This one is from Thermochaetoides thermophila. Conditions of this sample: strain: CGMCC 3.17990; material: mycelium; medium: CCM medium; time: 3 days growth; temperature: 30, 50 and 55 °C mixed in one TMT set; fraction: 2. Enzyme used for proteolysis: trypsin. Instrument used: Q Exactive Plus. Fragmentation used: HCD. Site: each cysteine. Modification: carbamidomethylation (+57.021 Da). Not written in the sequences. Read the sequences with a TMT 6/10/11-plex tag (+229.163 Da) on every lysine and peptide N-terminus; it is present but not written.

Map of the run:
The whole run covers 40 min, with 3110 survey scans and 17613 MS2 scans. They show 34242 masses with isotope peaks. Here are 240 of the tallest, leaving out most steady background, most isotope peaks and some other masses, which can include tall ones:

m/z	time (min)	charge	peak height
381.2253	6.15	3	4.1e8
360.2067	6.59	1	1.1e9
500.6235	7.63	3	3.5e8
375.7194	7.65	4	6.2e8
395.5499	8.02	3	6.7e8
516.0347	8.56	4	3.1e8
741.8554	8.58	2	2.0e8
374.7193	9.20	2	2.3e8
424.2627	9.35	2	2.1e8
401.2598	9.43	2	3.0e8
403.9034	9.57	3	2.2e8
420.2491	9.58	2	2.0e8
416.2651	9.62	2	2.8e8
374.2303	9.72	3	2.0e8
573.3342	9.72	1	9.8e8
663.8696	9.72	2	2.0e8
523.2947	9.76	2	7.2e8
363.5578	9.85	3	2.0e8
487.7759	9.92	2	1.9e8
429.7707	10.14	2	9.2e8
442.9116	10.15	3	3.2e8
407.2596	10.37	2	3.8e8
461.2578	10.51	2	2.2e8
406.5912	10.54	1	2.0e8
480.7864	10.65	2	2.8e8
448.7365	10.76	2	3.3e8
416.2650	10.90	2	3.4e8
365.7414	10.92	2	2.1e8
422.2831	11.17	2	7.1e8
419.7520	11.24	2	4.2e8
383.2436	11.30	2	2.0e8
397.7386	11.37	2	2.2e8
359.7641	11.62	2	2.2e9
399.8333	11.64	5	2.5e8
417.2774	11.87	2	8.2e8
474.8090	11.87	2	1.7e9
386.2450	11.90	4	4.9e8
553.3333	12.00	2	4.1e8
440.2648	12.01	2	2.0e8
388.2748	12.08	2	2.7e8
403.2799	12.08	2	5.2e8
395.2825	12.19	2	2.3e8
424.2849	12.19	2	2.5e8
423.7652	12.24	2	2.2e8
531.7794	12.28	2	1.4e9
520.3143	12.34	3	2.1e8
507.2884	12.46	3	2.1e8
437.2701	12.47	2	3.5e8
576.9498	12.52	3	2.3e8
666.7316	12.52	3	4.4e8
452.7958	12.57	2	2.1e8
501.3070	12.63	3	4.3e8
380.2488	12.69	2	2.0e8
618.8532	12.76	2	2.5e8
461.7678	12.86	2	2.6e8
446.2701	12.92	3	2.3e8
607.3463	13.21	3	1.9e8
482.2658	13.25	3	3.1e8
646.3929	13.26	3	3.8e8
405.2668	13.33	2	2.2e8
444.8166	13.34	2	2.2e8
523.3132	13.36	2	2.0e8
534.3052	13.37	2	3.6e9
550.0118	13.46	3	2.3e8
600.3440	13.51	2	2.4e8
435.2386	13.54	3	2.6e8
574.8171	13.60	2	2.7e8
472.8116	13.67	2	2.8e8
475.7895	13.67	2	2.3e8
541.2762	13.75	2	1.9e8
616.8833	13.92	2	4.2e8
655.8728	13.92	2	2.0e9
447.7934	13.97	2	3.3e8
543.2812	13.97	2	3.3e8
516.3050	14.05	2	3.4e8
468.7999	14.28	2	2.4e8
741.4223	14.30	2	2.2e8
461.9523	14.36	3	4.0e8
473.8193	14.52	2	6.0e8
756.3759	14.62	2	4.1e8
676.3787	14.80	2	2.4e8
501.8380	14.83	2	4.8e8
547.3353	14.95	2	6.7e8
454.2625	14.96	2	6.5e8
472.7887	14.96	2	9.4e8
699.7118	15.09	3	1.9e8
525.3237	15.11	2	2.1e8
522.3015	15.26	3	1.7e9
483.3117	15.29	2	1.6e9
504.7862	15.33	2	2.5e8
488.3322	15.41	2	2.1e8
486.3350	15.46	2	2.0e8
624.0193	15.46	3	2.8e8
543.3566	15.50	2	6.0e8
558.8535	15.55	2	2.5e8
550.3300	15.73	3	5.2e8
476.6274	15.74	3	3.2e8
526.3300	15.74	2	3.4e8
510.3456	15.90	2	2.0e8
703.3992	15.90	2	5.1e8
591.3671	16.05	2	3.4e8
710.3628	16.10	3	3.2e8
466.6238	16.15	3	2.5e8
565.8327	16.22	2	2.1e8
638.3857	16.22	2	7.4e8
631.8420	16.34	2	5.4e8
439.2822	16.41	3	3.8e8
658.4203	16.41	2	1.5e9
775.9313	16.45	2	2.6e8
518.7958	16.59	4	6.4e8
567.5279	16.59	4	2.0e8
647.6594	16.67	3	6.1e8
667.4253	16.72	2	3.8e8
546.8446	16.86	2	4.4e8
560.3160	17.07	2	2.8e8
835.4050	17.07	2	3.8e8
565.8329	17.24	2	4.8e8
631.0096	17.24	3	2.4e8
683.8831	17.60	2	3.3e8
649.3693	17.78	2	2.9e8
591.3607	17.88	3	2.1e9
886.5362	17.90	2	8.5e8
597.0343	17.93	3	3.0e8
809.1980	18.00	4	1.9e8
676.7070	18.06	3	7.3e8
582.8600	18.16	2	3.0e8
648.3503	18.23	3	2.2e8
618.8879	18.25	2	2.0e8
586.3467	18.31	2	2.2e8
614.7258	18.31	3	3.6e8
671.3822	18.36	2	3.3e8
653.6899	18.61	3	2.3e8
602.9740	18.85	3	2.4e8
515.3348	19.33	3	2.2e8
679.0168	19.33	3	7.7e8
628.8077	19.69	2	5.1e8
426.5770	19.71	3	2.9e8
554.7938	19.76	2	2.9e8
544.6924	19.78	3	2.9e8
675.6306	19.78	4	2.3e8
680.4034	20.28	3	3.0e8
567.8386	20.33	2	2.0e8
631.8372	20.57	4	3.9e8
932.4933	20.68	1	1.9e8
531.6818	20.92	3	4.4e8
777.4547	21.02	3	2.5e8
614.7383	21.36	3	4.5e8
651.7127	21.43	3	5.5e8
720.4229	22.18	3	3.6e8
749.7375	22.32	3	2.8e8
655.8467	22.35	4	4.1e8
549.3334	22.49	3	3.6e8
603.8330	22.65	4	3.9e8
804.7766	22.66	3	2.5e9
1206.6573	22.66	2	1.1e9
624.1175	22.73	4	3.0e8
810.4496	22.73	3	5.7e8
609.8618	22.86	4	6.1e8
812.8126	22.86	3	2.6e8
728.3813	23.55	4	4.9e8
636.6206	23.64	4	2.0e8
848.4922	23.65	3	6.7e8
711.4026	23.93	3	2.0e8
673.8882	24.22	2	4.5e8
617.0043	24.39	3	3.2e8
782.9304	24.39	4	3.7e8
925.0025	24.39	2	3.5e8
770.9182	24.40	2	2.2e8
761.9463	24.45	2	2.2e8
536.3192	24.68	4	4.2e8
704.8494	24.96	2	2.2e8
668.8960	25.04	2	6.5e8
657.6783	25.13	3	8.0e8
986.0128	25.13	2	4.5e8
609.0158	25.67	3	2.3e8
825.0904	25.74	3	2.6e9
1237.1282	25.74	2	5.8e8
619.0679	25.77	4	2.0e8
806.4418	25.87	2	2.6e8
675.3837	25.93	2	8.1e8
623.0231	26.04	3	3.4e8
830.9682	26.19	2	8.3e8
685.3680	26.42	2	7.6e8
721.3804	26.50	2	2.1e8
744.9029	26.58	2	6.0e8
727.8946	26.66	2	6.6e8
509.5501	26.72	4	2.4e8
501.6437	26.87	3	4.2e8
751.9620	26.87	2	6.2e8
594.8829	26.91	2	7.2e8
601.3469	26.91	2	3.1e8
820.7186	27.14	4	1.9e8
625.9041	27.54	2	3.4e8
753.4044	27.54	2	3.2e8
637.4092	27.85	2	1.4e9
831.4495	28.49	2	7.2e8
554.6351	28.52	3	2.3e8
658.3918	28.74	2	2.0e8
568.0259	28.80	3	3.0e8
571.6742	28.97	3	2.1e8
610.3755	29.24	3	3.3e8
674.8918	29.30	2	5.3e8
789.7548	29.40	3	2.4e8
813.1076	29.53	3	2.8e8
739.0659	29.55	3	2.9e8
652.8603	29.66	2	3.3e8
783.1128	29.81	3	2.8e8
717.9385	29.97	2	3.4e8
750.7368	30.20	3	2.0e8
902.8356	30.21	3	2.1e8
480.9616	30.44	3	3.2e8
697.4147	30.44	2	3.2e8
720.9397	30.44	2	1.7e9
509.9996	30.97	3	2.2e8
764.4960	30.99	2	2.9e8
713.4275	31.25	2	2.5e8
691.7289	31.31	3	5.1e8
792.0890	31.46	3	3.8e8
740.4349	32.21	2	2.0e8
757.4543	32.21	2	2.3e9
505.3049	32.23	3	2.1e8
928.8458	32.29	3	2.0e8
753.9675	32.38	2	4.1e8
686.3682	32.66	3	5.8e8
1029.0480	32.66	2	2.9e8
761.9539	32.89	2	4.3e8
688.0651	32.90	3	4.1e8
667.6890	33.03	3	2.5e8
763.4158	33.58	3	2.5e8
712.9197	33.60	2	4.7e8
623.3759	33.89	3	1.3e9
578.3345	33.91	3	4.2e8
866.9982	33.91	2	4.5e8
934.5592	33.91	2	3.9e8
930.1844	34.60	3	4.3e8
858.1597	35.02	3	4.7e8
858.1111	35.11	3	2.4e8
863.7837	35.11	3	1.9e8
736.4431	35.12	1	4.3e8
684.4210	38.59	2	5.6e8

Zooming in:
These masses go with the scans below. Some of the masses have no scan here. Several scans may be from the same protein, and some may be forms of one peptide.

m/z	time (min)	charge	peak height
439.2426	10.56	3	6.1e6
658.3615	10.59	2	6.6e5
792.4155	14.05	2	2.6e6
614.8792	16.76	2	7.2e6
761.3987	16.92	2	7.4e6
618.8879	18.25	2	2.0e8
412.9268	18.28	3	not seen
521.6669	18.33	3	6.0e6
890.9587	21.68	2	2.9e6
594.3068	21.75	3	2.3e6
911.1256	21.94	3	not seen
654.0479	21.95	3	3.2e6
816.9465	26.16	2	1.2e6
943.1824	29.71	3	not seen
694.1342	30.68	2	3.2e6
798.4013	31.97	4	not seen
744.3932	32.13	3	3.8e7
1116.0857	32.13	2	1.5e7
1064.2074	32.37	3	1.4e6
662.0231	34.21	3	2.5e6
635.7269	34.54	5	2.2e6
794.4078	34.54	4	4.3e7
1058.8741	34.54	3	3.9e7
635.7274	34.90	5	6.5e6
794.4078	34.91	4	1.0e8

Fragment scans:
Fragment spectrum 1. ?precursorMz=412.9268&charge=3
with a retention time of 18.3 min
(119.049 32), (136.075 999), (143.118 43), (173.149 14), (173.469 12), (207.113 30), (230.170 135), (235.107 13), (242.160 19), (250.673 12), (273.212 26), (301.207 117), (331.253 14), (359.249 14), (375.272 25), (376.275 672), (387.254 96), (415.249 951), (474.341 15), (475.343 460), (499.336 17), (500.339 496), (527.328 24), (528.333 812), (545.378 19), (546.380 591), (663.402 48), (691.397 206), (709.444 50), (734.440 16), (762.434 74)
Best match: ANIYAVK
Probability correct: 0.99
From: Serine-type endopeptidase-like protein (CTHT_0008160, G0RZZ4, Chaetomium thermophilum)
Matched peaks: 136.08 [immonium Y], 415.25 [b2], 528.33 [b3], 376.28 [y1], 546.38 [y3], 500.34 [a3], 475.34 [y2], 691.40 [b4], 230.17 [whole tag], 301.21 [b1], 387.25 [a2], 762.43 [b5], 709.44 [y4], 663.40 [a4], 207.11 [int YA-CO], 273.21 [a1], 734.44 [a5], 359.25 [y1-NH3], 235.11 [int YA]

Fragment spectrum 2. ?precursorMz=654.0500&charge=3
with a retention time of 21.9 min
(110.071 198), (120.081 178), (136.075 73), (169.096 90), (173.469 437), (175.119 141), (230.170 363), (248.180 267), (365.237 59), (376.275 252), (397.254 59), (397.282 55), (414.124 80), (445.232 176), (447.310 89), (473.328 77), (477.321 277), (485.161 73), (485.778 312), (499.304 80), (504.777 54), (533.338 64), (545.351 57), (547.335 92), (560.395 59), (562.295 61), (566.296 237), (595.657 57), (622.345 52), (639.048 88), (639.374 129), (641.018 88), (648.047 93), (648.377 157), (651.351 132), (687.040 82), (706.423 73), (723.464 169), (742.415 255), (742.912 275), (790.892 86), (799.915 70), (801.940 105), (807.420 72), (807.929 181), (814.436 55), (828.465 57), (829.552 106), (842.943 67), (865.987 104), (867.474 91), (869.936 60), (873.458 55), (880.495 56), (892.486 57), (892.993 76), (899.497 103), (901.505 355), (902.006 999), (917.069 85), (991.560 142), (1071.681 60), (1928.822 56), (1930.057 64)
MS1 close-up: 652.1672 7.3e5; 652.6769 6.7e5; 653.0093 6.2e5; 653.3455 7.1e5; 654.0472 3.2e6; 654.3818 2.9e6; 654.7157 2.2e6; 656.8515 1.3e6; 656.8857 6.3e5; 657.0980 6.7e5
Best match: unassigned

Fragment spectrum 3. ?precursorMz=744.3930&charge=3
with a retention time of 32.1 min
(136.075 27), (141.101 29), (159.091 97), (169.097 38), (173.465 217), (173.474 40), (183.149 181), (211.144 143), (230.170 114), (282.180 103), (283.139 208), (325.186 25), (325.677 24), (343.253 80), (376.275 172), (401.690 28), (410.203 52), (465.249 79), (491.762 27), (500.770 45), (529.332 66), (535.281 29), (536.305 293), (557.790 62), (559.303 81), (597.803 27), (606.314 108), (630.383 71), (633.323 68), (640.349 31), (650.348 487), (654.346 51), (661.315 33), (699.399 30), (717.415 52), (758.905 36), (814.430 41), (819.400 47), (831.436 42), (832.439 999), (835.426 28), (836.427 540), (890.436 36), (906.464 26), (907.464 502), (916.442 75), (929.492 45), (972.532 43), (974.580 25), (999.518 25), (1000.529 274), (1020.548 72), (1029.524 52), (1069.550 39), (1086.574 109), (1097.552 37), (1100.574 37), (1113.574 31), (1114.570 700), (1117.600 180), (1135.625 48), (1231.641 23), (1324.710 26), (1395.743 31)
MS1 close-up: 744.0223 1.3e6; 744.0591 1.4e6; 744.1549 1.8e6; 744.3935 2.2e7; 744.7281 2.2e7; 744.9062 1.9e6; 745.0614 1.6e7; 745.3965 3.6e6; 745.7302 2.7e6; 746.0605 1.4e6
Best match: IWTSDPANPLAWNCK
Probability correct: 0.99
From: Protein transport protein SEC13 (SEC13, G0SA60, Chaetomium thermophilum)
Matched peaks: 832.44 [b5], 1114.57 [b8], 836.43 [y4], 907.46 [y5], 650.35 [y3], 536.31 [y2], 1000.53 [b7], 283.14 [int PAN], 183.15 [int PL-CO], 1117.60 [y7], 376.28 [y1], 211.14 [int PL], 230.17 [whole tag], 1086.57 [a8], 282.18 [int PLA], 159.09 [immonium W], 559.30 [y7(2+)], 343.25 [b1], 1020.55 [y6], 630.38 [b3], 633.32 [y3-NH3], 529.33 [b2], 410.20 [y4-NH3(2+)], 717.42 [b4], 819.40 [y4-NH3], 929.49 [b6], 972.53 [a7], 814.43 [b5-H2O], 169.10 [int PA], 1097.55 [b8-NH3], 1100.57 [y7-NH3], 890.44 [y5-NH3], 1395.74 [b11], 699.40 [b4-H2O], 141.10 [int PA-CO], 1324.71 [b10], 325.19 [int NPL], 325.68 [y3(2+)], 1231.64 [y8]

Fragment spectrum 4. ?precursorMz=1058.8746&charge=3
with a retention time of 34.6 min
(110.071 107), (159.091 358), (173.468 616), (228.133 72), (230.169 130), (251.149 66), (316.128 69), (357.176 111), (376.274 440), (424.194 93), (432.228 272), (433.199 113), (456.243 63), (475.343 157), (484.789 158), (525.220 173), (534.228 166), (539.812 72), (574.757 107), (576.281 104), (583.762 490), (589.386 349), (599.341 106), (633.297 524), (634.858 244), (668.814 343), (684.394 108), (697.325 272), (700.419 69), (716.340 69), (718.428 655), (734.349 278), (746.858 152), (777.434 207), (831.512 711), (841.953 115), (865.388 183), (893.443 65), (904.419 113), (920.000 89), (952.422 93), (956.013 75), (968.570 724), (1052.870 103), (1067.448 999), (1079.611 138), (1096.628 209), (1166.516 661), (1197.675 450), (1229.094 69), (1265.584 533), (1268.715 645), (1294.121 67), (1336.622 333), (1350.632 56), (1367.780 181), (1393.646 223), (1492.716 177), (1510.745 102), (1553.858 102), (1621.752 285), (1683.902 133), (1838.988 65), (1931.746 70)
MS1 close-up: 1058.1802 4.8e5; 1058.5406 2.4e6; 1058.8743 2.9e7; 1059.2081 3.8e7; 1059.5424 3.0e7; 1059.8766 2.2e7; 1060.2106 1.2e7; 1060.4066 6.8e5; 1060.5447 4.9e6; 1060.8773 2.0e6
Best match: SN[Deamidated]GSGTMSDVVAGVEWVATQHLENVK
Probability correct: 0.98
From: Serine-type endopeptidase-like protein (CTHT_0008160, G0RZZ4, Chaetomium thermophilum)
Matched peaks: 1067.45 [b9], 968.57 [y6], 831.51 [y5], 1166.52 [b10], 718.43 [y4], 1268.72 [y9], 1265.58 [b11], 633.30 [b5], 1197.68 [y8], 376.27 [y1], 159.09 [immonium W], 589.39 [y3], 1336.62 [b12], 1621.75 [b15], 734.35 [b6], 432.23 [b2], 634.86 [y9(2+)], 1393.65 [b13], 1096.63 [y7], 777.43 [y11(2+)], 865.39 [b7], 1367.78 [y10], 1492.72 [b14], 484.79 [y6(2+)], 475.34 [y2], 1079.61 [y7-NH3], 230.17 [whole tag], 841.95 [y12(2+)], 357.18 [int LEN], 684.39 [y10(2+)], 110.07 [immonium H], 599.34 [y8(2+)], 576.28 [b4], 1052.87 [prec-H2O(3+)], 1553.86 [y11], 952.42 [b8], 920.00 [y14(2+)], 228.13 [int VAG], 539.81 [y7-H2O(2+)], 716.34 [b6-H2O], 700.42 [y4-H2O], 1229.09 [b22(2+)], 316.13 [int EW], 251.15 [int HL], 1838.99 [y14], 456.24 [int LENV], 1350.63 [b24(2+)]

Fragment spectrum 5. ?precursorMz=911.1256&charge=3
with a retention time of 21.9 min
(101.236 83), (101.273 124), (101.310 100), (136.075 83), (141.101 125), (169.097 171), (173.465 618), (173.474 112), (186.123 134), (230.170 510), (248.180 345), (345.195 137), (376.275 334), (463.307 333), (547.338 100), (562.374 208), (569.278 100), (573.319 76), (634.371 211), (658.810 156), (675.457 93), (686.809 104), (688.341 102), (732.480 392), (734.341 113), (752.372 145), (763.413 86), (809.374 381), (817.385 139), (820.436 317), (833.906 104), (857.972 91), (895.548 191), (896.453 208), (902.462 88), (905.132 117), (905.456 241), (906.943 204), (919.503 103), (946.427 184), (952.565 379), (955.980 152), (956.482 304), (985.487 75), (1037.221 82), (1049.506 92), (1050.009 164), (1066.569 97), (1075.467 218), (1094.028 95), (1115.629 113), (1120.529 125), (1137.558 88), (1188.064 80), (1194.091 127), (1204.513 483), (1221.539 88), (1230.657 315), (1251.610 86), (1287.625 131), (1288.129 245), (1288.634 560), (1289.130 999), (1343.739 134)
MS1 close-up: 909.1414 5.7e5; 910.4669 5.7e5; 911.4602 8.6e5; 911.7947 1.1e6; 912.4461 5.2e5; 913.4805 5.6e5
Best match: DLSFECRPGTTTAFVGESGGGK
Probability correct: 0.99
From: Putative heavy metal protein (CTHT_0027260, G0S6Y0, Chaetomium thermophilum)
Matched peaks: 230.17 [whole tag], 376.28 [y1], 820.44 [y7], 956.48 [b15(2+)], 905.46 [prec-NH3(3+)], 634.37 [y5], 906.94 [b14(2+)], 1050.01 [b17(2+) isotope], 955.98 [y17(2+)], 345.20 [b1], 1194.09 [y21(2+)], 1120.53 [b7-NH3], 905.13 [prec-H2O(3+)], 919.50 [y8], 569.28 [b7(2+)], 547.34 [y4], 1066.57 [y9], 1094.03 [y19(2+)], 1049.51 [b17(2+)], 1137.56 [b7], 763.41 [y6]

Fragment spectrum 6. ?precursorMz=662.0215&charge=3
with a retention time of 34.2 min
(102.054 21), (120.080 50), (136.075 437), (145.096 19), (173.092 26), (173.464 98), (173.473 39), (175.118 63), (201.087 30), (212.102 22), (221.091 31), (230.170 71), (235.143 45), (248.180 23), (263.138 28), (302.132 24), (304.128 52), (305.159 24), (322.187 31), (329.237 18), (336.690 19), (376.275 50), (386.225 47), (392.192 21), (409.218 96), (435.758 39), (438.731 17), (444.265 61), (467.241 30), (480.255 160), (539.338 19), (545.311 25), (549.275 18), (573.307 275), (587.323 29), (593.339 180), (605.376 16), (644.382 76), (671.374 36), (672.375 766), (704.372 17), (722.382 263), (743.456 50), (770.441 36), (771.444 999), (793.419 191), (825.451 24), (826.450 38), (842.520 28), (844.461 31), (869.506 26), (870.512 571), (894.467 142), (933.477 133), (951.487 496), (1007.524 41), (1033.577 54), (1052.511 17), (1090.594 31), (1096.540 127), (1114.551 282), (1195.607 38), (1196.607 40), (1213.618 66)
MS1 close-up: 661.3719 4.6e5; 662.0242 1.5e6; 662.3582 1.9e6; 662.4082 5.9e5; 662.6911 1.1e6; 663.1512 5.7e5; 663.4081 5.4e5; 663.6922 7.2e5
Best match: VDEVVVYGTAELASFR
Probability correct: 0.99
From: UROS (Uroporphyrinogen-III cosynthetase)-like protein (CTHT_0048480, G0SB09, Chaetomium thermophilum)
Matched peaks: 771.44 [b5], 672.38 [b4], 870.51 [b6], 951.49 [y9], 136.08 [immonium Y], 1114.55 [y10], 573.31 [b3], 722.38 [y6], 793.42 [y7], 593.34 [y5], 480.26 [y4], 894.47 [y8], 933.48 [y9-H2O], 1096.54 [y10-H2O], 409.22 [y3], 644.38 [a4], 230.17 [whole tag], 1213.62 [y11], 175.12 [y1], 444.27 [b2], 1033.58 [b7], 120.08 [immonium F], 235.14 [int VY-CO], 1196.61 [y11-H2O isotope], 1195.61 [y11-H2O], 221.09 [int YG], 1090.59 [b8], 322.19 [y2], 201.09 [int AE], 467.24 [y9-H2O(2+)], 842.52 [a6], 263.14 [int VY], 173.09 [int TA], 545.31 [a3], 302.13 [int TAE], 305.16 [y2-NH3], 392.19 [y3-NH3], 102.05 [immonium E], 145.10 [int TA-CO], 329.24 [b1], 438.73 [y8-H2O(2+)], 704.37 [y6-H2O]

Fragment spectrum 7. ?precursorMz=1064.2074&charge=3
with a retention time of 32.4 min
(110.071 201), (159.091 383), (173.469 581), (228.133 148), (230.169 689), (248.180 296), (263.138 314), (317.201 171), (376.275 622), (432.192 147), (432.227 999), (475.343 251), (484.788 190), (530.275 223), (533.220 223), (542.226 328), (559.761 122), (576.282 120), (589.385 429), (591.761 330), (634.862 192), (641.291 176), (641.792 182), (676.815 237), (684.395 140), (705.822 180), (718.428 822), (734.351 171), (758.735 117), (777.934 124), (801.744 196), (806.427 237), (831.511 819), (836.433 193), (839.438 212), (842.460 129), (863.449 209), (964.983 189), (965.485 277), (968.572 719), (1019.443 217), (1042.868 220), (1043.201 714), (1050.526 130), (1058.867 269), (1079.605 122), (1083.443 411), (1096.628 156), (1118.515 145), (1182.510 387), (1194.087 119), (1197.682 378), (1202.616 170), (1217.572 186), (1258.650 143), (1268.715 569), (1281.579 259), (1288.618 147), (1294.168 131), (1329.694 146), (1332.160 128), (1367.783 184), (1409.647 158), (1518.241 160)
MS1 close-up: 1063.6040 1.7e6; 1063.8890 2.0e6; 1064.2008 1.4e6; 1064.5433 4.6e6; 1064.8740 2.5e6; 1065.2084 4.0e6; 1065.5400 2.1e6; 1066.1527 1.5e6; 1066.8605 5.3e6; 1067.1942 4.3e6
Relative to scan 4, this peptide measures about 16.00 Da heavier. Recurring here: scan 4's y6, y6(2+), y7, y8, y9, y9(2+), y10 and y10(2+). Moved by the same mass: that scan's b9 to 1083.44, b10 to 1182.51, b11 to 1281.58, b13 to 1409.65.
Best match: SN[Deamidated]GSGTM[Oxidation]SDVVAGVEWVATQHLENVK
Probability correct: 0.98
From: Serine-type endopeptidase-like protein (CTHT_0008160, G0RZZ4, Chaetomium thermophilum)
Matched peaks: 432.23 [b2], 718.43 [y4], 831.51 [y5], 968.57 [y6], 1043.20 [prec-CH4SO(3+) isotope], 230.17 [whole tag], 376.28 [y1], 1268.72 [y9], 589.39 [y3], 1083.44 [b9], 1182.51 [b10], 159.09 [immonium W], 1197.68 [y8], 1281.58 [b11], 475.34 [y2], 1042.87 [prec-CH4SO(3+)], 1019.44 [b9-CH4SO], 110.07 [immonium H], 634.86 [y9(2+)], 484.79 [y6(2+)], 1367.78 [y10], 317.20 [b1], 734.35 [b6], 1409.65 [b13], 1096.63 [y7], 228.13 [int VAG], 1288.62 [b12-CH4SO], 1118.52 [b10-CH4SO], 684.40 [y10(2+)], 1079.61 [y7-NH3], 576.28 [b4]

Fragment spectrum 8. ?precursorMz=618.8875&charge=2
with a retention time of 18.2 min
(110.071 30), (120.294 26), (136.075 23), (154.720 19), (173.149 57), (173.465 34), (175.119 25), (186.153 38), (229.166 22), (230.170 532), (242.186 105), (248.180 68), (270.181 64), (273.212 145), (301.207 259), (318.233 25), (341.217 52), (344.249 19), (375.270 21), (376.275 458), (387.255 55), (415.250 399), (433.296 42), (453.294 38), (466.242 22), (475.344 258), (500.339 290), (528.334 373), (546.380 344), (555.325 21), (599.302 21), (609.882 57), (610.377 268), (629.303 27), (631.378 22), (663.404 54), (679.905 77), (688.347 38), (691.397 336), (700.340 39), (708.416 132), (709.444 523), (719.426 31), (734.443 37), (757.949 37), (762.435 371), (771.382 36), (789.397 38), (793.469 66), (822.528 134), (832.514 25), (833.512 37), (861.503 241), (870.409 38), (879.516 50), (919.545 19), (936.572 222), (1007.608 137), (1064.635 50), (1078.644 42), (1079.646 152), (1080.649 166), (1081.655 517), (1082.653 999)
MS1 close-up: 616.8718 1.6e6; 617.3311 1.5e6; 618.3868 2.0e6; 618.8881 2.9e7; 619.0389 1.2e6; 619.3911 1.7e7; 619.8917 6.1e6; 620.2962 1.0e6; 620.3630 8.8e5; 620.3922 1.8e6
Same neutral mass as scan 1, at another charge and at about the same time. Shared peaks include that scan's b2, b3, b4, b5, y1, y2, y3 and y4.
Best match: ANIYAVK
Probability correct: 0.99
From: Serine-type endopeptidase-like protein (CTHT_0008160, G0RZZ4, Chaetomium thermophilum)
Matched peaks: 230.17 [whole tag], 709.44 [y4], 376.28 [y1], 415.25 [b2], 528.33 [b3], 762.44 [b5], 546.38 [y3], 691.40 [b4], 500.34 [a3], 610.38 [prec-NH3(2+)], 301.21 [b1], 475.34 [y2], 861.50 [b6], 936.57 [y6], 273.21 [a1], 822.53 [y5], 609.88 [prec-H2O(2+)], 387.26 [a2], 663.40 [a4], 734.44 [a5], 833.51 [a6], 136.08 [immonium Y], 919.55 [y6-NH3]

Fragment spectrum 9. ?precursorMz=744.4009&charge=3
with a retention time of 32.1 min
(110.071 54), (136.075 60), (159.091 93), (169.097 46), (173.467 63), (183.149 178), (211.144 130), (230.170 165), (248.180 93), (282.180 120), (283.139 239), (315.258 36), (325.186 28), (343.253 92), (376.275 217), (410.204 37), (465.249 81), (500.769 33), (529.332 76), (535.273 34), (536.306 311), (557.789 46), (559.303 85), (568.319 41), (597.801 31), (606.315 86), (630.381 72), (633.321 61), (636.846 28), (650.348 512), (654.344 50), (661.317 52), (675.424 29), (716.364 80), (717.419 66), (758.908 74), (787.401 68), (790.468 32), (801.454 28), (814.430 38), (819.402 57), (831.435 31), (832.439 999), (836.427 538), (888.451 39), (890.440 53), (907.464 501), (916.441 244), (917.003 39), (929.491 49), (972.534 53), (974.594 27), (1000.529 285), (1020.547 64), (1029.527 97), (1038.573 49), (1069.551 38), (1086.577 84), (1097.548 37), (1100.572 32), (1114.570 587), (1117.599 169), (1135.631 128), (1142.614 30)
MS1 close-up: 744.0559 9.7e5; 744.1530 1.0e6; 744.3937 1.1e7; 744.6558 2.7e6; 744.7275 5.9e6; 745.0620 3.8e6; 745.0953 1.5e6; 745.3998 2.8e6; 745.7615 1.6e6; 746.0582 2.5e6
The same precursor as scan 3 and at about the same time. Shared peaks include that scan's y1, y2, y3, y4, y5, y6, y7 and y7(2+).
Best match: IWTSDPANPLAWNCK
Probability correct: 0.90
From: Protein transport protein SEC13 (SEC13, G0SA60, Chaetomium thermophilum)
Matched peaks: 832.44 [b5], 1114.57 [b8], 836.43 [y4], 650.35 [y3], 907.46 [y5], 536.31 [y2], 1000.53 [b7], 283.14 [int PAN], 376.28 [y1], 183.15 [int PL-CO], 1117.60 [y7], 230.17 [whole tag], 211.14 [int PL], 282.18 [int PLA], 159.09 [immonium W], 343.25 [b1], 559.30 [y7(2+)], 1086.58 [a8], 529.33 [b2], 630.38 [b3], 1020.55 [y6], 633.32 [y3-NH3], 819.40 [y4-NH3], 890.44 [y5-NH3], 972.53 [a7], 929.49 [b6], 169.10 [int PA], 814.43 [b5-H2O], 1097.55 [b8-NH3], 410.20 [y4-NH3(2+)], 315.26 [a1], 1100.57 [y7-NH3], 325.19 [int NPL]

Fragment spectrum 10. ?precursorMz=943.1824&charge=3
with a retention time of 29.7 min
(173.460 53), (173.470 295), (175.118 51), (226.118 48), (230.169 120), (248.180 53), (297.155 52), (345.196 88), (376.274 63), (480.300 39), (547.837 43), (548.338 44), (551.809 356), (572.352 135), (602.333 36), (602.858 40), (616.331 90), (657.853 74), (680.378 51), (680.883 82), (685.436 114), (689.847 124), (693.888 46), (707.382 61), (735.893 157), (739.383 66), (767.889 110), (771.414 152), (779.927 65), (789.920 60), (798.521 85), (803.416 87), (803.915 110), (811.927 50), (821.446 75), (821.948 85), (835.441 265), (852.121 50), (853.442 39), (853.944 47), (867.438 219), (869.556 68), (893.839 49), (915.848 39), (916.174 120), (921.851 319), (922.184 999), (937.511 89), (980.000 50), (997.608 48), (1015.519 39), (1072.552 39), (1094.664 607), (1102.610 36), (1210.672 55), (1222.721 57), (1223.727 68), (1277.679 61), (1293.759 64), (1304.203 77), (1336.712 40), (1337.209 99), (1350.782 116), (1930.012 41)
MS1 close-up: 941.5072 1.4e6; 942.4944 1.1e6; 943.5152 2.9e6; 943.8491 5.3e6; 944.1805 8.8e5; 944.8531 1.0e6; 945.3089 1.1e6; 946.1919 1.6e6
Best match: DGEKVDEM[Oxidation]VGAQPQALLGLLNR
Probability correct: 0.99
From: Thioredoxin (CTHT_0037020, G0S7P1, Chaetomium thermophilum)
Matched peaks: 922.18 [prec-CH4SO(3+) isotope], 1094.66 [y10], 551.81 [b6(2+)], 921.85 [prec-CH4SO(3+)], 867.44 [b12(2+)], 572.35 [y5], 689.85 [b8(2+)], 230.17 [whole tag], 1350.78 [y13], 685.44 [y6], 767.89 [b10(2+)], 803.92 [b11(2+) isotope], 616.33 [b7(2+)], 937.51 [prec-NH3(3+)], 345.20 [b1], 803.42 [b11(2+)], 798.52 [y7], 1223.73 [y11 isotope], 869.56 [y8], 739.38 [b9(2+)], 1293.76 [y12], 1222.72 [y11], 297.16 [int AQP], 175.12 [y1], 980.00 [b14(2+)], 997.61 [y9], 548.34 [y10(2+) isotope], 547.84 [y10(2+)], 1015.52 [b15(2+)], 1102.61 [b6]

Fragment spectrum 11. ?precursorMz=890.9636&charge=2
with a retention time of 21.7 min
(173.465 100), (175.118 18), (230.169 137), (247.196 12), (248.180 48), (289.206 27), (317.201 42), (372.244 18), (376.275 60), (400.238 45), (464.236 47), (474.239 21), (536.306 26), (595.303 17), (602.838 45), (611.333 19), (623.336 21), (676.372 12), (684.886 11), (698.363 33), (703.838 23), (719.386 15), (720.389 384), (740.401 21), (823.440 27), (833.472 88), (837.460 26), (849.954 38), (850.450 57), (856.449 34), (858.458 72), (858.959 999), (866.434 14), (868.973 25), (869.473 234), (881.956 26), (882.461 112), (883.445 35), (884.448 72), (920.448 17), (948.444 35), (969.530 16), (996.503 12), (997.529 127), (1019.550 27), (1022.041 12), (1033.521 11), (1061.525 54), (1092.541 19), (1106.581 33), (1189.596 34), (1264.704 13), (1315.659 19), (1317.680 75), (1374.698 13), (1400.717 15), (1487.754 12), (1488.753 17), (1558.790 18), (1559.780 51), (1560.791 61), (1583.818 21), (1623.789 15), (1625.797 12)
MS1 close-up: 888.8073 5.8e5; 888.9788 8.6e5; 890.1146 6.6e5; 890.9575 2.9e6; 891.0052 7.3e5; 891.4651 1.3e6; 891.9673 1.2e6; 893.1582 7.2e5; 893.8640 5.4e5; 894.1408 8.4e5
Best match: SM[Oxidation]PNSWLPSCK
Probability correct: 0.90
From: Squalene monooxygenase (CTHT_0032780, G0S5A1, Chaetomium thermophilum)
Matched peaks: 858.96 [prec-CH4SO(2+)], 720.39 [y4], 230.17 [whole tag], 997.53 [b7-CH4SO], 833.47 [y5], 1317.68 [y9], 884.45 [b6-CH4SO], 376.28 [y1], 1061.53 [b7], 464.24 [b2], 400.24 [b2-CH4SO], 317.20 [b1], 948.44 [b6], 698.36 [b5-CH4SO], 1106.58 [y7], 1019.55 [y6], 289.21 [a1], 881.96 [prec-H2O(2+)], 536.31 [y2], 623.34 [y3], 611.33 [b4-CH4SO], 920.45 [a6], 1400.72 [y10-CH4SO]

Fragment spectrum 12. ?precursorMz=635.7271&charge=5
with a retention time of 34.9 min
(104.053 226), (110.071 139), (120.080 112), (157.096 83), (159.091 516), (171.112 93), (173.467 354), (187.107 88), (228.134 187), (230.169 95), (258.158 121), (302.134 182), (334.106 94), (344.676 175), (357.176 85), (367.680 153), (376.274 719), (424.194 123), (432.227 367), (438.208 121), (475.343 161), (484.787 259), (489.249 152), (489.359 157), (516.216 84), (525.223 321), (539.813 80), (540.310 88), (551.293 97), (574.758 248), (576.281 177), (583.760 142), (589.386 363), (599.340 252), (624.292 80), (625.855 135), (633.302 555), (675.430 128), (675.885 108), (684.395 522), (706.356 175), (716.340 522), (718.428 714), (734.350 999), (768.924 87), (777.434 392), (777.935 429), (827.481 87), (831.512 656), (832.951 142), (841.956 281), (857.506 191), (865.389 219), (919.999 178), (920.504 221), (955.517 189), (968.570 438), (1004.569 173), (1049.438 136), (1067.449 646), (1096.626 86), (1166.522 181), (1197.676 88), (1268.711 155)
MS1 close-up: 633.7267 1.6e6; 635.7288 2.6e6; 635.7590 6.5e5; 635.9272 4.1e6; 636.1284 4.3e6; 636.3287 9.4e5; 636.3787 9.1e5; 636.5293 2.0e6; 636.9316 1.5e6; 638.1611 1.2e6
The same neutral mass as scan 4, at another charge and at about the same time. Shared peaks include that scan's y7, y8, y8(2+), y9, y10(2+), y11(2+), y12(2+) and y14(2+).
Best match: SN[Deamidated]GSGTMSDVVAGVEWVATQHLENVK
Probability correct: 0.98
From: Serine-type endopeptidase-like protein (CTHT_0008160, G0RZZ4, Chaetomium thermophilum)
Matched peaks: 734.35 [b6], 376.27 [y1], 718.43 [y4], 831.51 [y5], 1067.45 [b9], 633.30 [b5], 684.40 [y10(2+)], 716.34 [b6-H2O], 159.09 [immonium W], 968.57 [y6], 777.94 [y11(2+) isotope], 777.43 [y11(2+)], 432.23 [b2], 589.39 [y3], 841.96 [y12(2+)], 484.79 [y6(2+)], 599.34 [y8(2+)], 104.05 [immonium M], 920.50 [y14(2+) isotope], 865.39 [b7], 955.52 [y15(2+)], 228.13 [int VAG], 302.13 [int SDV], 1166.52 [b10], 920.00 [y14(2+)], 576.28 [b4], 706.36 [a6], 475.34 [y2], 1268.71 [y9], 489.25 [b3], 832.95 [y12-H2O(2+)], 110.07 [immonium H], 1049.44 [b9-H2O], 625.86 [y9-H2O(2+)], 438.21 [int ATQH], 675.89 [y10-NH3(2+)], 230.17 [whole tag], 334.11 [int MSD], 171.11 [int VA], 1197.68 [y8], 540.31 [y7-H2O(2+) isotope], 768.92 [y11-NH3(2+)], 1096.63 [y7], 357.18 [int LEN], 157.10 [int GV], 539.81 [y7-H2O(2+)]

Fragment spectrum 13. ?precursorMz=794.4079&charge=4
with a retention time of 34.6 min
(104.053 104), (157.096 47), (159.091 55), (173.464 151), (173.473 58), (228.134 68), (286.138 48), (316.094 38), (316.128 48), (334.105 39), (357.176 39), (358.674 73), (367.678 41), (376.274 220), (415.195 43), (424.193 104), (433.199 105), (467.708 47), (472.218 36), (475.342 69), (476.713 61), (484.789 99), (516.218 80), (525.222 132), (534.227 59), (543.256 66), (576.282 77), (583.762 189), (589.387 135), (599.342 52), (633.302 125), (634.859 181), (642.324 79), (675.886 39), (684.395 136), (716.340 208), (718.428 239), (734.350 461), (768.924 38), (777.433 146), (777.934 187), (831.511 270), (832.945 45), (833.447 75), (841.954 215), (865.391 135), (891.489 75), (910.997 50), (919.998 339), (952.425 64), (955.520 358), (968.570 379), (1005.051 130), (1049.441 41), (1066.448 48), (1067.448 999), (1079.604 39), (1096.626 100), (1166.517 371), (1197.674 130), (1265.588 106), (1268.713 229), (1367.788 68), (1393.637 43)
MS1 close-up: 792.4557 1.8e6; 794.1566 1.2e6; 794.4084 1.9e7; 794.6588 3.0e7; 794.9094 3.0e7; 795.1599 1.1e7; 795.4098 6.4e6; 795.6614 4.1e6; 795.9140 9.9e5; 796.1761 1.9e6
Same neutral mass as scan 4, in a different charge state and at about the same time. The peaks in common include that scan's y8(2+), y9, y9(2+), y10, y10(2+), y11(2+), y12(2+) and y14(2+).
Best match: SN[Deamidated]GSGTMSDVVAGVEWVATQHLENVK
Probability correct: 0.95
From: Serine-type endopeptidase-like protein (CTHT_0008160, G0RZZ4, Chaetomium thermophilum)
Matched peaks: 1067.45 [b9], 734.35 [b6], 968.57 [y6], 1166.52 [b10], 955.52 [y15(2+)], 920.00 [y14(2+)], 831.51 [y5], 718.43 [y4], 1268.71 [y9], 376.27 [y1], 841.95 [y12(2+)], 716.34 [b6-H2O], 777.93 [y11(2+) isotope], 634.86 [y9(2+)], 777.43 [y11(2+)], 684.40 [y10(2+)], 589.39 [y3], 865.39 [b7], 1005.05 [y16(2+)], 1197.67 [y8], 633.30 [b5], 1265.59 [b11], 104.05 [immonium M], 1096.63 [y7], 484.79 [y6(2+)], 576.28 [b4], 833.45 [y12-NH3(2+)], 891.49 [y13(2+)], 475.34 [y2], 1367.79 [y10], 228.13 [int VAG], 952.43 [b8], 159.09 [immonium W], 599.34 [y8(2+)], 911.00 [y14-H2O(2+)], 316.13 [int EW], 286.14 [int GVE], 157.10 [int GV], 832.95 [y12-H2O(2+)], 415.20 [int VEW], 1393.64 [b13], 1049.44 [b9-H2O], 334.11 [int MSD], 357.18 [int LEN], 1079.60 [y7-NH3], 675.89 [y10-NH3(2+)], 316.09 [int MSD-H2O], 768.92 [y11-NH3(2+)], 472.22 [b3-NH3]

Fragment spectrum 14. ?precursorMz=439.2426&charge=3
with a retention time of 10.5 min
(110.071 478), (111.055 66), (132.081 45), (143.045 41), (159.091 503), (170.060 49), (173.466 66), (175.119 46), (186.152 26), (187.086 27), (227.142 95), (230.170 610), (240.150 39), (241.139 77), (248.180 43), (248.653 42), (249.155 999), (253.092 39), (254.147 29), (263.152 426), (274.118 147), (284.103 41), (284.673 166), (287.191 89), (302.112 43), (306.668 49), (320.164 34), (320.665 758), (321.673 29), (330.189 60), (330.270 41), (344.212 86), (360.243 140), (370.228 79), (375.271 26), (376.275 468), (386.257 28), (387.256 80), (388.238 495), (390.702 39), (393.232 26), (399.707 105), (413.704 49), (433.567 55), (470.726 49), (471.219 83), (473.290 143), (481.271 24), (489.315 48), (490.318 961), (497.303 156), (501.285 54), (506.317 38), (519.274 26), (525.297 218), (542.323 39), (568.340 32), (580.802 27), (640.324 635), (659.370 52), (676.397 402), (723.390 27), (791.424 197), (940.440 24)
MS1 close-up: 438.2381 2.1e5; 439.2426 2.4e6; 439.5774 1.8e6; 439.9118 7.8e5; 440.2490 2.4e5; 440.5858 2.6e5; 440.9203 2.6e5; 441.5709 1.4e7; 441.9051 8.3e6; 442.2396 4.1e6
Best match: GTHDWNK
Probability correct: 0.99
From: Ubiquinone biosynthesis O-methyltransferase, mitochondrial (COQ3, G0S8Y6, Chaetomium thermophilum)
Matched peaks: 490.32 [y2], 320.67 [b4(2+)], 640.32 [b4], 230.17 [whole tag], 159.09 [immonium W], 388.24 [b2], 110.07 [immonium H], 376.28 [y1], 263.15 [b3(2+)], 676.40 [y3], 525.30 [b3], 791.42 [y4], 497.30 [a3], 274.12 [int DW-CO], 473.29 [y2-NH3], 360.24 [a2], 287.19 [b1], 370.23 [b2-H2O], 330.19 [y3-NH3(2+)], 433.57 [prec-NH3(3+)], 659.37 [y3-NH3], 413.70 [b5(2+)], 470.73 [b6(2+)], 302.11 [int DW], 253.09 [int HD], 254.15 [b3-H2O(2+)], 940.44 [b6]

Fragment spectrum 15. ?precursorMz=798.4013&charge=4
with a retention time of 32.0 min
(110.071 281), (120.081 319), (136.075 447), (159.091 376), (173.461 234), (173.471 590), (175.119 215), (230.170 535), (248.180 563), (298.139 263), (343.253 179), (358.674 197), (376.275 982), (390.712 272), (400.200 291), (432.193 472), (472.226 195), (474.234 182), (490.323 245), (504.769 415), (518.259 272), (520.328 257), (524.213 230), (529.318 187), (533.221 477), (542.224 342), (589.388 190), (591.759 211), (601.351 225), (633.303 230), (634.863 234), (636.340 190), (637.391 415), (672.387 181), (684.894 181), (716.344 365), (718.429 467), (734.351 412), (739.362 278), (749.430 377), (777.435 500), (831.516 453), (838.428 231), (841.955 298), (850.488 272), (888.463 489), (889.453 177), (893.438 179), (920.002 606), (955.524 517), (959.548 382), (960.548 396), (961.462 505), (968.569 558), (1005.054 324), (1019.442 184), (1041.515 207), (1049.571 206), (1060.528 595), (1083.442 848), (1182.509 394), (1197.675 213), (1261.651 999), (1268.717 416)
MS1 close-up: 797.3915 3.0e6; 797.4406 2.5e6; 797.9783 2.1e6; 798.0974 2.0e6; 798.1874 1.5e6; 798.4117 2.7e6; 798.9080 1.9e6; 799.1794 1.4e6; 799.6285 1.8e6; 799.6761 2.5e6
Same neutral mass as scan 7, at another charge and at about the same time. The peaks in common include scan 7's y1, y3, y4, y5, y6, y8, y9 and y9(2+).
Best match: SN[Deamidated]GSGTM[Oxidation]SDVVAGVEWVATQHLENVK
Probability correct: 0.85
From: Serine-type endopeptidase-like protein (CTHT_0008160, G0RZZ4, Chaetomium thermophilum)
Matched peaks: 376.28 [y1], 1083.44 [b9], 920.00 [y14(2+)], 968.57 [y6], 230.17 [whole tag], 955.52 [y15(2+)], 777.44 [y11(2+)], 718.43 [y4], 831.52 [y5], 1268.72 [y9], 734.35 [b6], 1182.51 [b10], 159.09 [immonium W], 716.34 [b6-H2O], 1005.05 [y16(2+)], 841.96 [y12(2+)], 110.07 [immonium H], 634.86 [y9(2+)], 633.30 [b5], 1197.68 [y8], 472.23 [b3-NH3], 589.39 [y3], 1019.44 [b9-CH4SO]

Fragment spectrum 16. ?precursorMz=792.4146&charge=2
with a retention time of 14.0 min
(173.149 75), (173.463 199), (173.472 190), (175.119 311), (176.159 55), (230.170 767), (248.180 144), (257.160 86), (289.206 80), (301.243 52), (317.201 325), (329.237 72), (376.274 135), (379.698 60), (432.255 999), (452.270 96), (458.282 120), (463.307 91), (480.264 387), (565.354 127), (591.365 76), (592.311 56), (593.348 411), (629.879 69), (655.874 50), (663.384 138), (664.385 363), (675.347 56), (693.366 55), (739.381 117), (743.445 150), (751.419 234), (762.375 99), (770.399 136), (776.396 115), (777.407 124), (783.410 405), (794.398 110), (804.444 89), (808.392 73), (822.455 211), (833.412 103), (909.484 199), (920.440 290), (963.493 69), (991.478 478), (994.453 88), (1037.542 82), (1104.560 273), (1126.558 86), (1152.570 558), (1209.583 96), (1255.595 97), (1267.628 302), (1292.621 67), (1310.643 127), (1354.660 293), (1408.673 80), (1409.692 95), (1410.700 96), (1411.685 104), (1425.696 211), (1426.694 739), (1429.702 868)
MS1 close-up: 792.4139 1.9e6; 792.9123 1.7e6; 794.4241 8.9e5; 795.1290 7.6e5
Best match: SYIASASQDGTVR
Probability correct: 0.99
From: Protein transport protein SEC13 (SEC13, G0SA60, Chaetomium thermophilum)
Matched peaks: 432.26 [y4], 230.17 [whole tag], 1152.57 [b9], 991.48 [y10], 593.35 [b3], 783.41 [prec-H2O(2+)], 480.26 [b2], 664.39 [b4], 317.20 [b1], 175.12 [y1], 1267.63 [y12], 920.44 [y9], 1104.56 [y11], 751.42 [b5], 822.46 [b6], 909.48 [b7], 565.35 [a3], 1310.64 [b11], 833.41 [y8], 762.38 [y7], 452.27 [a2], 1209.58 [b10], 1410.70 [b12 isotope], 1409.69 [b12], 804.44 [b6-H2O], 257.16 [y2-NH3], 1037.54 [b8], 289.21 [a1], 1292.62 [b11-H2O], 675.35 [y6]

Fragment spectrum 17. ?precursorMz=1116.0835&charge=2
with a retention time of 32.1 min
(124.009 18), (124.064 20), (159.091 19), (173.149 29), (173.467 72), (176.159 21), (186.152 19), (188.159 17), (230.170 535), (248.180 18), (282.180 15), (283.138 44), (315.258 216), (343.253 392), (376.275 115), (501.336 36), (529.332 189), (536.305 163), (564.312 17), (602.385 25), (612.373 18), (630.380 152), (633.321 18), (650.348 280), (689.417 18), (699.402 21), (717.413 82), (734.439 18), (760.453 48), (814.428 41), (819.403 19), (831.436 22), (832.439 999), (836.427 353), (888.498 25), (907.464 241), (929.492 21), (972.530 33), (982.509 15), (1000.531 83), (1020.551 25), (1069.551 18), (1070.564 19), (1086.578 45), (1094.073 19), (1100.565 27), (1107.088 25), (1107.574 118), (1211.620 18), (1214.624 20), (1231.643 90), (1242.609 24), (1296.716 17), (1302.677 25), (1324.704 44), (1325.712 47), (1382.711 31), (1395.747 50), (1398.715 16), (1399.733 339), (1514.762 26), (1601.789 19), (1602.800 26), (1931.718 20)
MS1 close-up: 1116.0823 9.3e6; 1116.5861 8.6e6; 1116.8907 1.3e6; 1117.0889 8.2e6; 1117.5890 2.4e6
The same neutral mass as scan 3, at another charge and at about the same time. Recurring here: scan 3's b11, y1, y2, y3, y4, y5, y6 and y8.
Best match: IWTSDPANPLAWNCK
Probability correct: 0.99
From: Protein transport protein SEC13 (SEC13, G0SA60, Chaetomium thermophilum)
Matched peaks: 832.44 [b5], 230.17 [whole tag], 343.25 [b1], 836.43 [y4], 1399.73 [y10], 650.35 [y3], 907.46 [y5], 315.26 [a1], 529.33 [b2], 536.31 [y2], 630.38 [b3], 1107.57 [prec-NH3(2+)], 376.28 [y1], 1231.64 [y8], 1000.53 [b7], 717.41 [b4], 1395.75 [b11], 1325.71 [b10 isotope], 283.14 [int PAN], 1324.70 [b10], 814.43 [b5-H2O], 501.34 [a2], 972.53 [a7], 1382.71 [y10-NH3], 1100.57 [y7-NH3], 1514.76 [y11], 1602.80 [y12 isotope], 1107.09 [prec-H2O(2+)], 1020.55 [y6], 602.39 [a3], 1302.68 [y9], 929.49 [b6], 699.40 [b4-H2O], 1214.62 [y8-NH3], 819.40 [y4-NH3], 1601.79 [y12], 159.09 [immonium W], 633.32 [y3-NH3], 689.42 [a4], 612.37 [b3-H2O], 1211.62 [b9], 564.31 [int PANPLA], 1296.72 [a10], 282.18 [int PLA], 982.51 [b7-H2O]

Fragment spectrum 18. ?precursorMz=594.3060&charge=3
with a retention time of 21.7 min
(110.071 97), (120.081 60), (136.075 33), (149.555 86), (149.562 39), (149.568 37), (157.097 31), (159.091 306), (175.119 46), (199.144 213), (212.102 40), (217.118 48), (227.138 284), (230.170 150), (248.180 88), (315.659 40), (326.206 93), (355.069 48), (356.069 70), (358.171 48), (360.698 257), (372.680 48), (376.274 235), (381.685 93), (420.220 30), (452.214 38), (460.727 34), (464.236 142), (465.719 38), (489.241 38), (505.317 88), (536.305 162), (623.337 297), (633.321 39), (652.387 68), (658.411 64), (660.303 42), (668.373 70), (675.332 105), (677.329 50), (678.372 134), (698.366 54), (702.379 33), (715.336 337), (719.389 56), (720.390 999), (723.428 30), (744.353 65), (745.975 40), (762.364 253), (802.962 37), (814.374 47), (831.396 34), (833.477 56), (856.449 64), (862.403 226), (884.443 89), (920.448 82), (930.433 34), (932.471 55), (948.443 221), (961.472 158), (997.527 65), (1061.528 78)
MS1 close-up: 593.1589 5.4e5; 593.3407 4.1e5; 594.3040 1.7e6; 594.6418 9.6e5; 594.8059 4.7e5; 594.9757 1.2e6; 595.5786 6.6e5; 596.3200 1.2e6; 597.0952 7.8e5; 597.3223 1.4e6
The same neutral mass as scan 11, at another charge and at about the same time. The peaks in common include that scan's b2, b6, b7, y1, y2, y3, y4 and y5.
Best match: SM[Oxidation]PNSWLPSCK
Probability correct: 0.99
From: Squalene monooxygenase (CTHT_0032780, G0S5A1, Chaetomium thermophilum)
Matched peaks: 720.39 [y4], 159.09 [immonium W], 623.34 [y3], 360.70 [y4(2+)], 762.36 [b5], 376.27 [y1], 948.44 [b6], 536.31 [y2], 230.17 [whole tag], 464.24 [b2], 675.33 [b4], 884.44 [b6-CH4SO], 920.45 [a6], 1061.53 [b7], 997.53 [b7-CH4SO], 744.35 [b5-H2O], 833.48 [y5], 698.37 [b5-CH4SO], 212.10 [int PN], 930.43 [b6-H2O], 702.38 [y4-H2O]

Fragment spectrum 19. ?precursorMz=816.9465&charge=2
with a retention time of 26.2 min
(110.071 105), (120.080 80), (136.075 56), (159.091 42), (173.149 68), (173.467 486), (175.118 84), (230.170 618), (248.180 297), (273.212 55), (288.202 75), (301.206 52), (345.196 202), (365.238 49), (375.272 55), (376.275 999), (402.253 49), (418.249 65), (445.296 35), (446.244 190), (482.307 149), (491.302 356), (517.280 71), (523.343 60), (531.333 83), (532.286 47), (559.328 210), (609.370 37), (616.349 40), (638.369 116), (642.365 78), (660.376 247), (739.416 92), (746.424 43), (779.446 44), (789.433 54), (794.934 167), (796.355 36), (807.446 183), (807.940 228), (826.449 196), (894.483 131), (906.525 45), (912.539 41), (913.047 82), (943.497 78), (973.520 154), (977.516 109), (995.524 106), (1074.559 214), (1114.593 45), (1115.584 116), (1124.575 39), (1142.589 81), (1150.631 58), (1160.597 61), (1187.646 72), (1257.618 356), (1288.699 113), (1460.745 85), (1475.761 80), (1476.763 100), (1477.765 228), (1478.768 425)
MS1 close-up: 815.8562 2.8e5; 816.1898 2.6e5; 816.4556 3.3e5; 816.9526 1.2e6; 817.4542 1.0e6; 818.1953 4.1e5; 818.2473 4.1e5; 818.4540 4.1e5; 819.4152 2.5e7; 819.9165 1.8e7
Best match: DTLTFSTFN[Deamidated]K
Probability correct: 0.99
From: Serine-type endopeptidase-like protein (CTHT_0008160, G0RZZ4, Chaetomium thermophilum)
Matched peaks: 376.28 [y1], 230.17 [whole tag], 1257.62 [b9], 491.30 [y2], 660.38 [b4], 807.94 [prec-H2O(2+)], 1074.56 [y7], 559.33 [b3], 345.20 [b1], 826.45 [y5], 446.24 [b2], 807.45 [b5], 973.52 [y6], 894.48 [b6], 638.37 [y3], 1288.70 [y9], 977.52 [b7-H2O], 995.52 [b7], 739.42 [y4], 531.33 [a3], 1142.59 [b8], 120.08 [immonium F], 642.37 [b4-H2O], 1187.65 [y8], 418.25 [a2], 789.43 [b5-H2O], 1114.59 [a8], 779.45 [a5], 1124.58 [b8-H2O]

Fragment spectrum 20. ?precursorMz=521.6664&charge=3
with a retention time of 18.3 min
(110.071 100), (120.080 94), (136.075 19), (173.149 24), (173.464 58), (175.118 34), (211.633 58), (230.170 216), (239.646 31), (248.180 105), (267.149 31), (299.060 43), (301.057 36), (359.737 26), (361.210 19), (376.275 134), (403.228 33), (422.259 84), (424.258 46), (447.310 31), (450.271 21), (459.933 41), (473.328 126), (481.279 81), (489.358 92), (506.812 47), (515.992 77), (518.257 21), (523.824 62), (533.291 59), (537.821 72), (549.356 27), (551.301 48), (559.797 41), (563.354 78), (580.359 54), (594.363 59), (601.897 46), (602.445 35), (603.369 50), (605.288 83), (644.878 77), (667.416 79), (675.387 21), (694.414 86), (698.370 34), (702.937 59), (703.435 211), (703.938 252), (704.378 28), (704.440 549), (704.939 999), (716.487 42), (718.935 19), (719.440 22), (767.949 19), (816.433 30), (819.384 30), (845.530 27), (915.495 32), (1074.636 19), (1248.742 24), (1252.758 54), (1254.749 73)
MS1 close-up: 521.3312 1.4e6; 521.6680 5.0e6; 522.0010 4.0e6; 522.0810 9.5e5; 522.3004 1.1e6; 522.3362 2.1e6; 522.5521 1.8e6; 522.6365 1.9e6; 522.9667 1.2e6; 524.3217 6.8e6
Best match: MKENLLK
Probability correct: 0.90
From: Serine-type endopeptidase-like protein (CTHT_0008160, G0RZZ4, Chaetomium thermophilum)
Matched peaks: 230.17 [whole tag], 376.28 [y1], 489.36 [y2], 481.28 [b4(2+)], 515.99 [prec-NH3(3+)], 537.82 [b5(2+)], 594.36 [b6(2+)], 424.26 [b3(2+)], 601.90 [y6(2+)], 716.49 [y4], 602.45 [y3], 845.53 [y5], 359.74 [b2(2+)], 361.21 [b1], 1074.64 [b5]

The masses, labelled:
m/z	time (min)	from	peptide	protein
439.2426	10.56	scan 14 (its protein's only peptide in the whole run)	GTHDWNK	COQ3 (rests on one peptide)
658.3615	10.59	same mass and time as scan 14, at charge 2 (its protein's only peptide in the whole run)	GTHDWNK	COQ3 (rests on one peptide)
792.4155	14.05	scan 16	SYIASASQDGTVR	SEC13
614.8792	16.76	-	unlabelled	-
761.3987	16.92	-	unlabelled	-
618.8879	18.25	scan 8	ANIYAVK	Serine-type endopeptidase-like protein (G0RZZ4)
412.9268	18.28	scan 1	ANIYAVK	Serine-type endopeptidase-like protein (G0RZZ4)
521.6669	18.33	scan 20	MKENLLK	Serine-type endopeptidase-like protein (G0RZZ4)
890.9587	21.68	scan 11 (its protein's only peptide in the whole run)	SM[Oxidation]PNSWLPSCK	Squalene monooxygenase (G0S5A1) (rests on one peptide)
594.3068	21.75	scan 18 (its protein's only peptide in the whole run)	SM[Oxidation]PNSWLPSCK	Squalene monooxygenase (G0S5A1) (rests on one peptide)
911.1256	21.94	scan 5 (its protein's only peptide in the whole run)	DLSFECRPGTTTAFVGESGGGK	Putative heavy metal protein (G0S6Y0) (rests on one peptide)
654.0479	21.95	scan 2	unlabelled	-
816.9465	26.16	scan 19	DTLTFSTFN[Deamidated]K	Serine-type endopeptidase-like protein (G0RZZ4)
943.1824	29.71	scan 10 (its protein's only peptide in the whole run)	DGEKVDEM[Oxidation]VGAQPQALLGLLNR	Thioredoxin (G0S7P1) (rests on one peptide)
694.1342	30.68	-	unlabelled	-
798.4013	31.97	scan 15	SN[Deamidated]GSGTM[Oxidation]SDVVAGVEWVATQHLENVK	Serine-type endopeptidase-like protein (G0RZZ4)
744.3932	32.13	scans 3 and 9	IWTSDPANPLAWNCK	SEC13
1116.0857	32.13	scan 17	IWTSDPANPLAWNCK	SEC13
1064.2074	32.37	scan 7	SN[Deamidated]GSGTM[Oxidation]SDVVAGVEWVATQHLENVK	Serine-type endopeptidase-like protein (G0RZZ4)
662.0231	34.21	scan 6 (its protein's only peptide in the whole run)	VDEVVVYGTAELASFR	UROS (Uroporphyrinogen-III cosynthetase)-like protein (G0SB09) (rests on one peptide)
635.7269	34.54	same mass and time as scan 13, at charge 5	SN[Deamidated]GSGTMSDVVAGVEWVATQHLENVK	Serine-type endopeptidase-like protein (G0RZZ4)
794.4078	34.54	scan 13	SN[Deamidated]GSGTMSDVVAGVEWVATQHLENVK	Serine-type endopeptidase-like protein (G0RZZ4)
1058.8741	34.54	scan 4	SN[Deamidated]GSGTMSDVVAGVEWVATQHLENVK	Serine-type endopeptidase-like protein (G0RZZ4)
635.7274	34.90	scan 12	SN[Deamidated]GSGTMSDVVAGVEWVATQHLENVK	Serine-type endopeptidase-like protein (G0RZZ4)
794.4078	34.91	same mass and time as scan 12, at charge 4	SN[Deamidated]GSGTMSDVVAGVEWVATQHLENVK	Serine-type endopeptidase-like protein (G0RZZ4)

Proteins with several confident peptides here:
- Scans 1, 4, 7, 8, 12, 13, 15, 19 and 20: 4 peptides of Serine-type endopeptidase-like protein (CTHT_0008160, G0RZZ4, Chaetomium thermophilum). These scans cover residues 165-174, 242-248, 252-277 and 423-429 of its 532 residues.
- Scans 3, 9, 16 and 17: 2 peptides of Protein transport protein SEC13 (SEC13, G0SA60, Chaetomium thermophilum). These scans cover residues 233-260 of its 308 residues.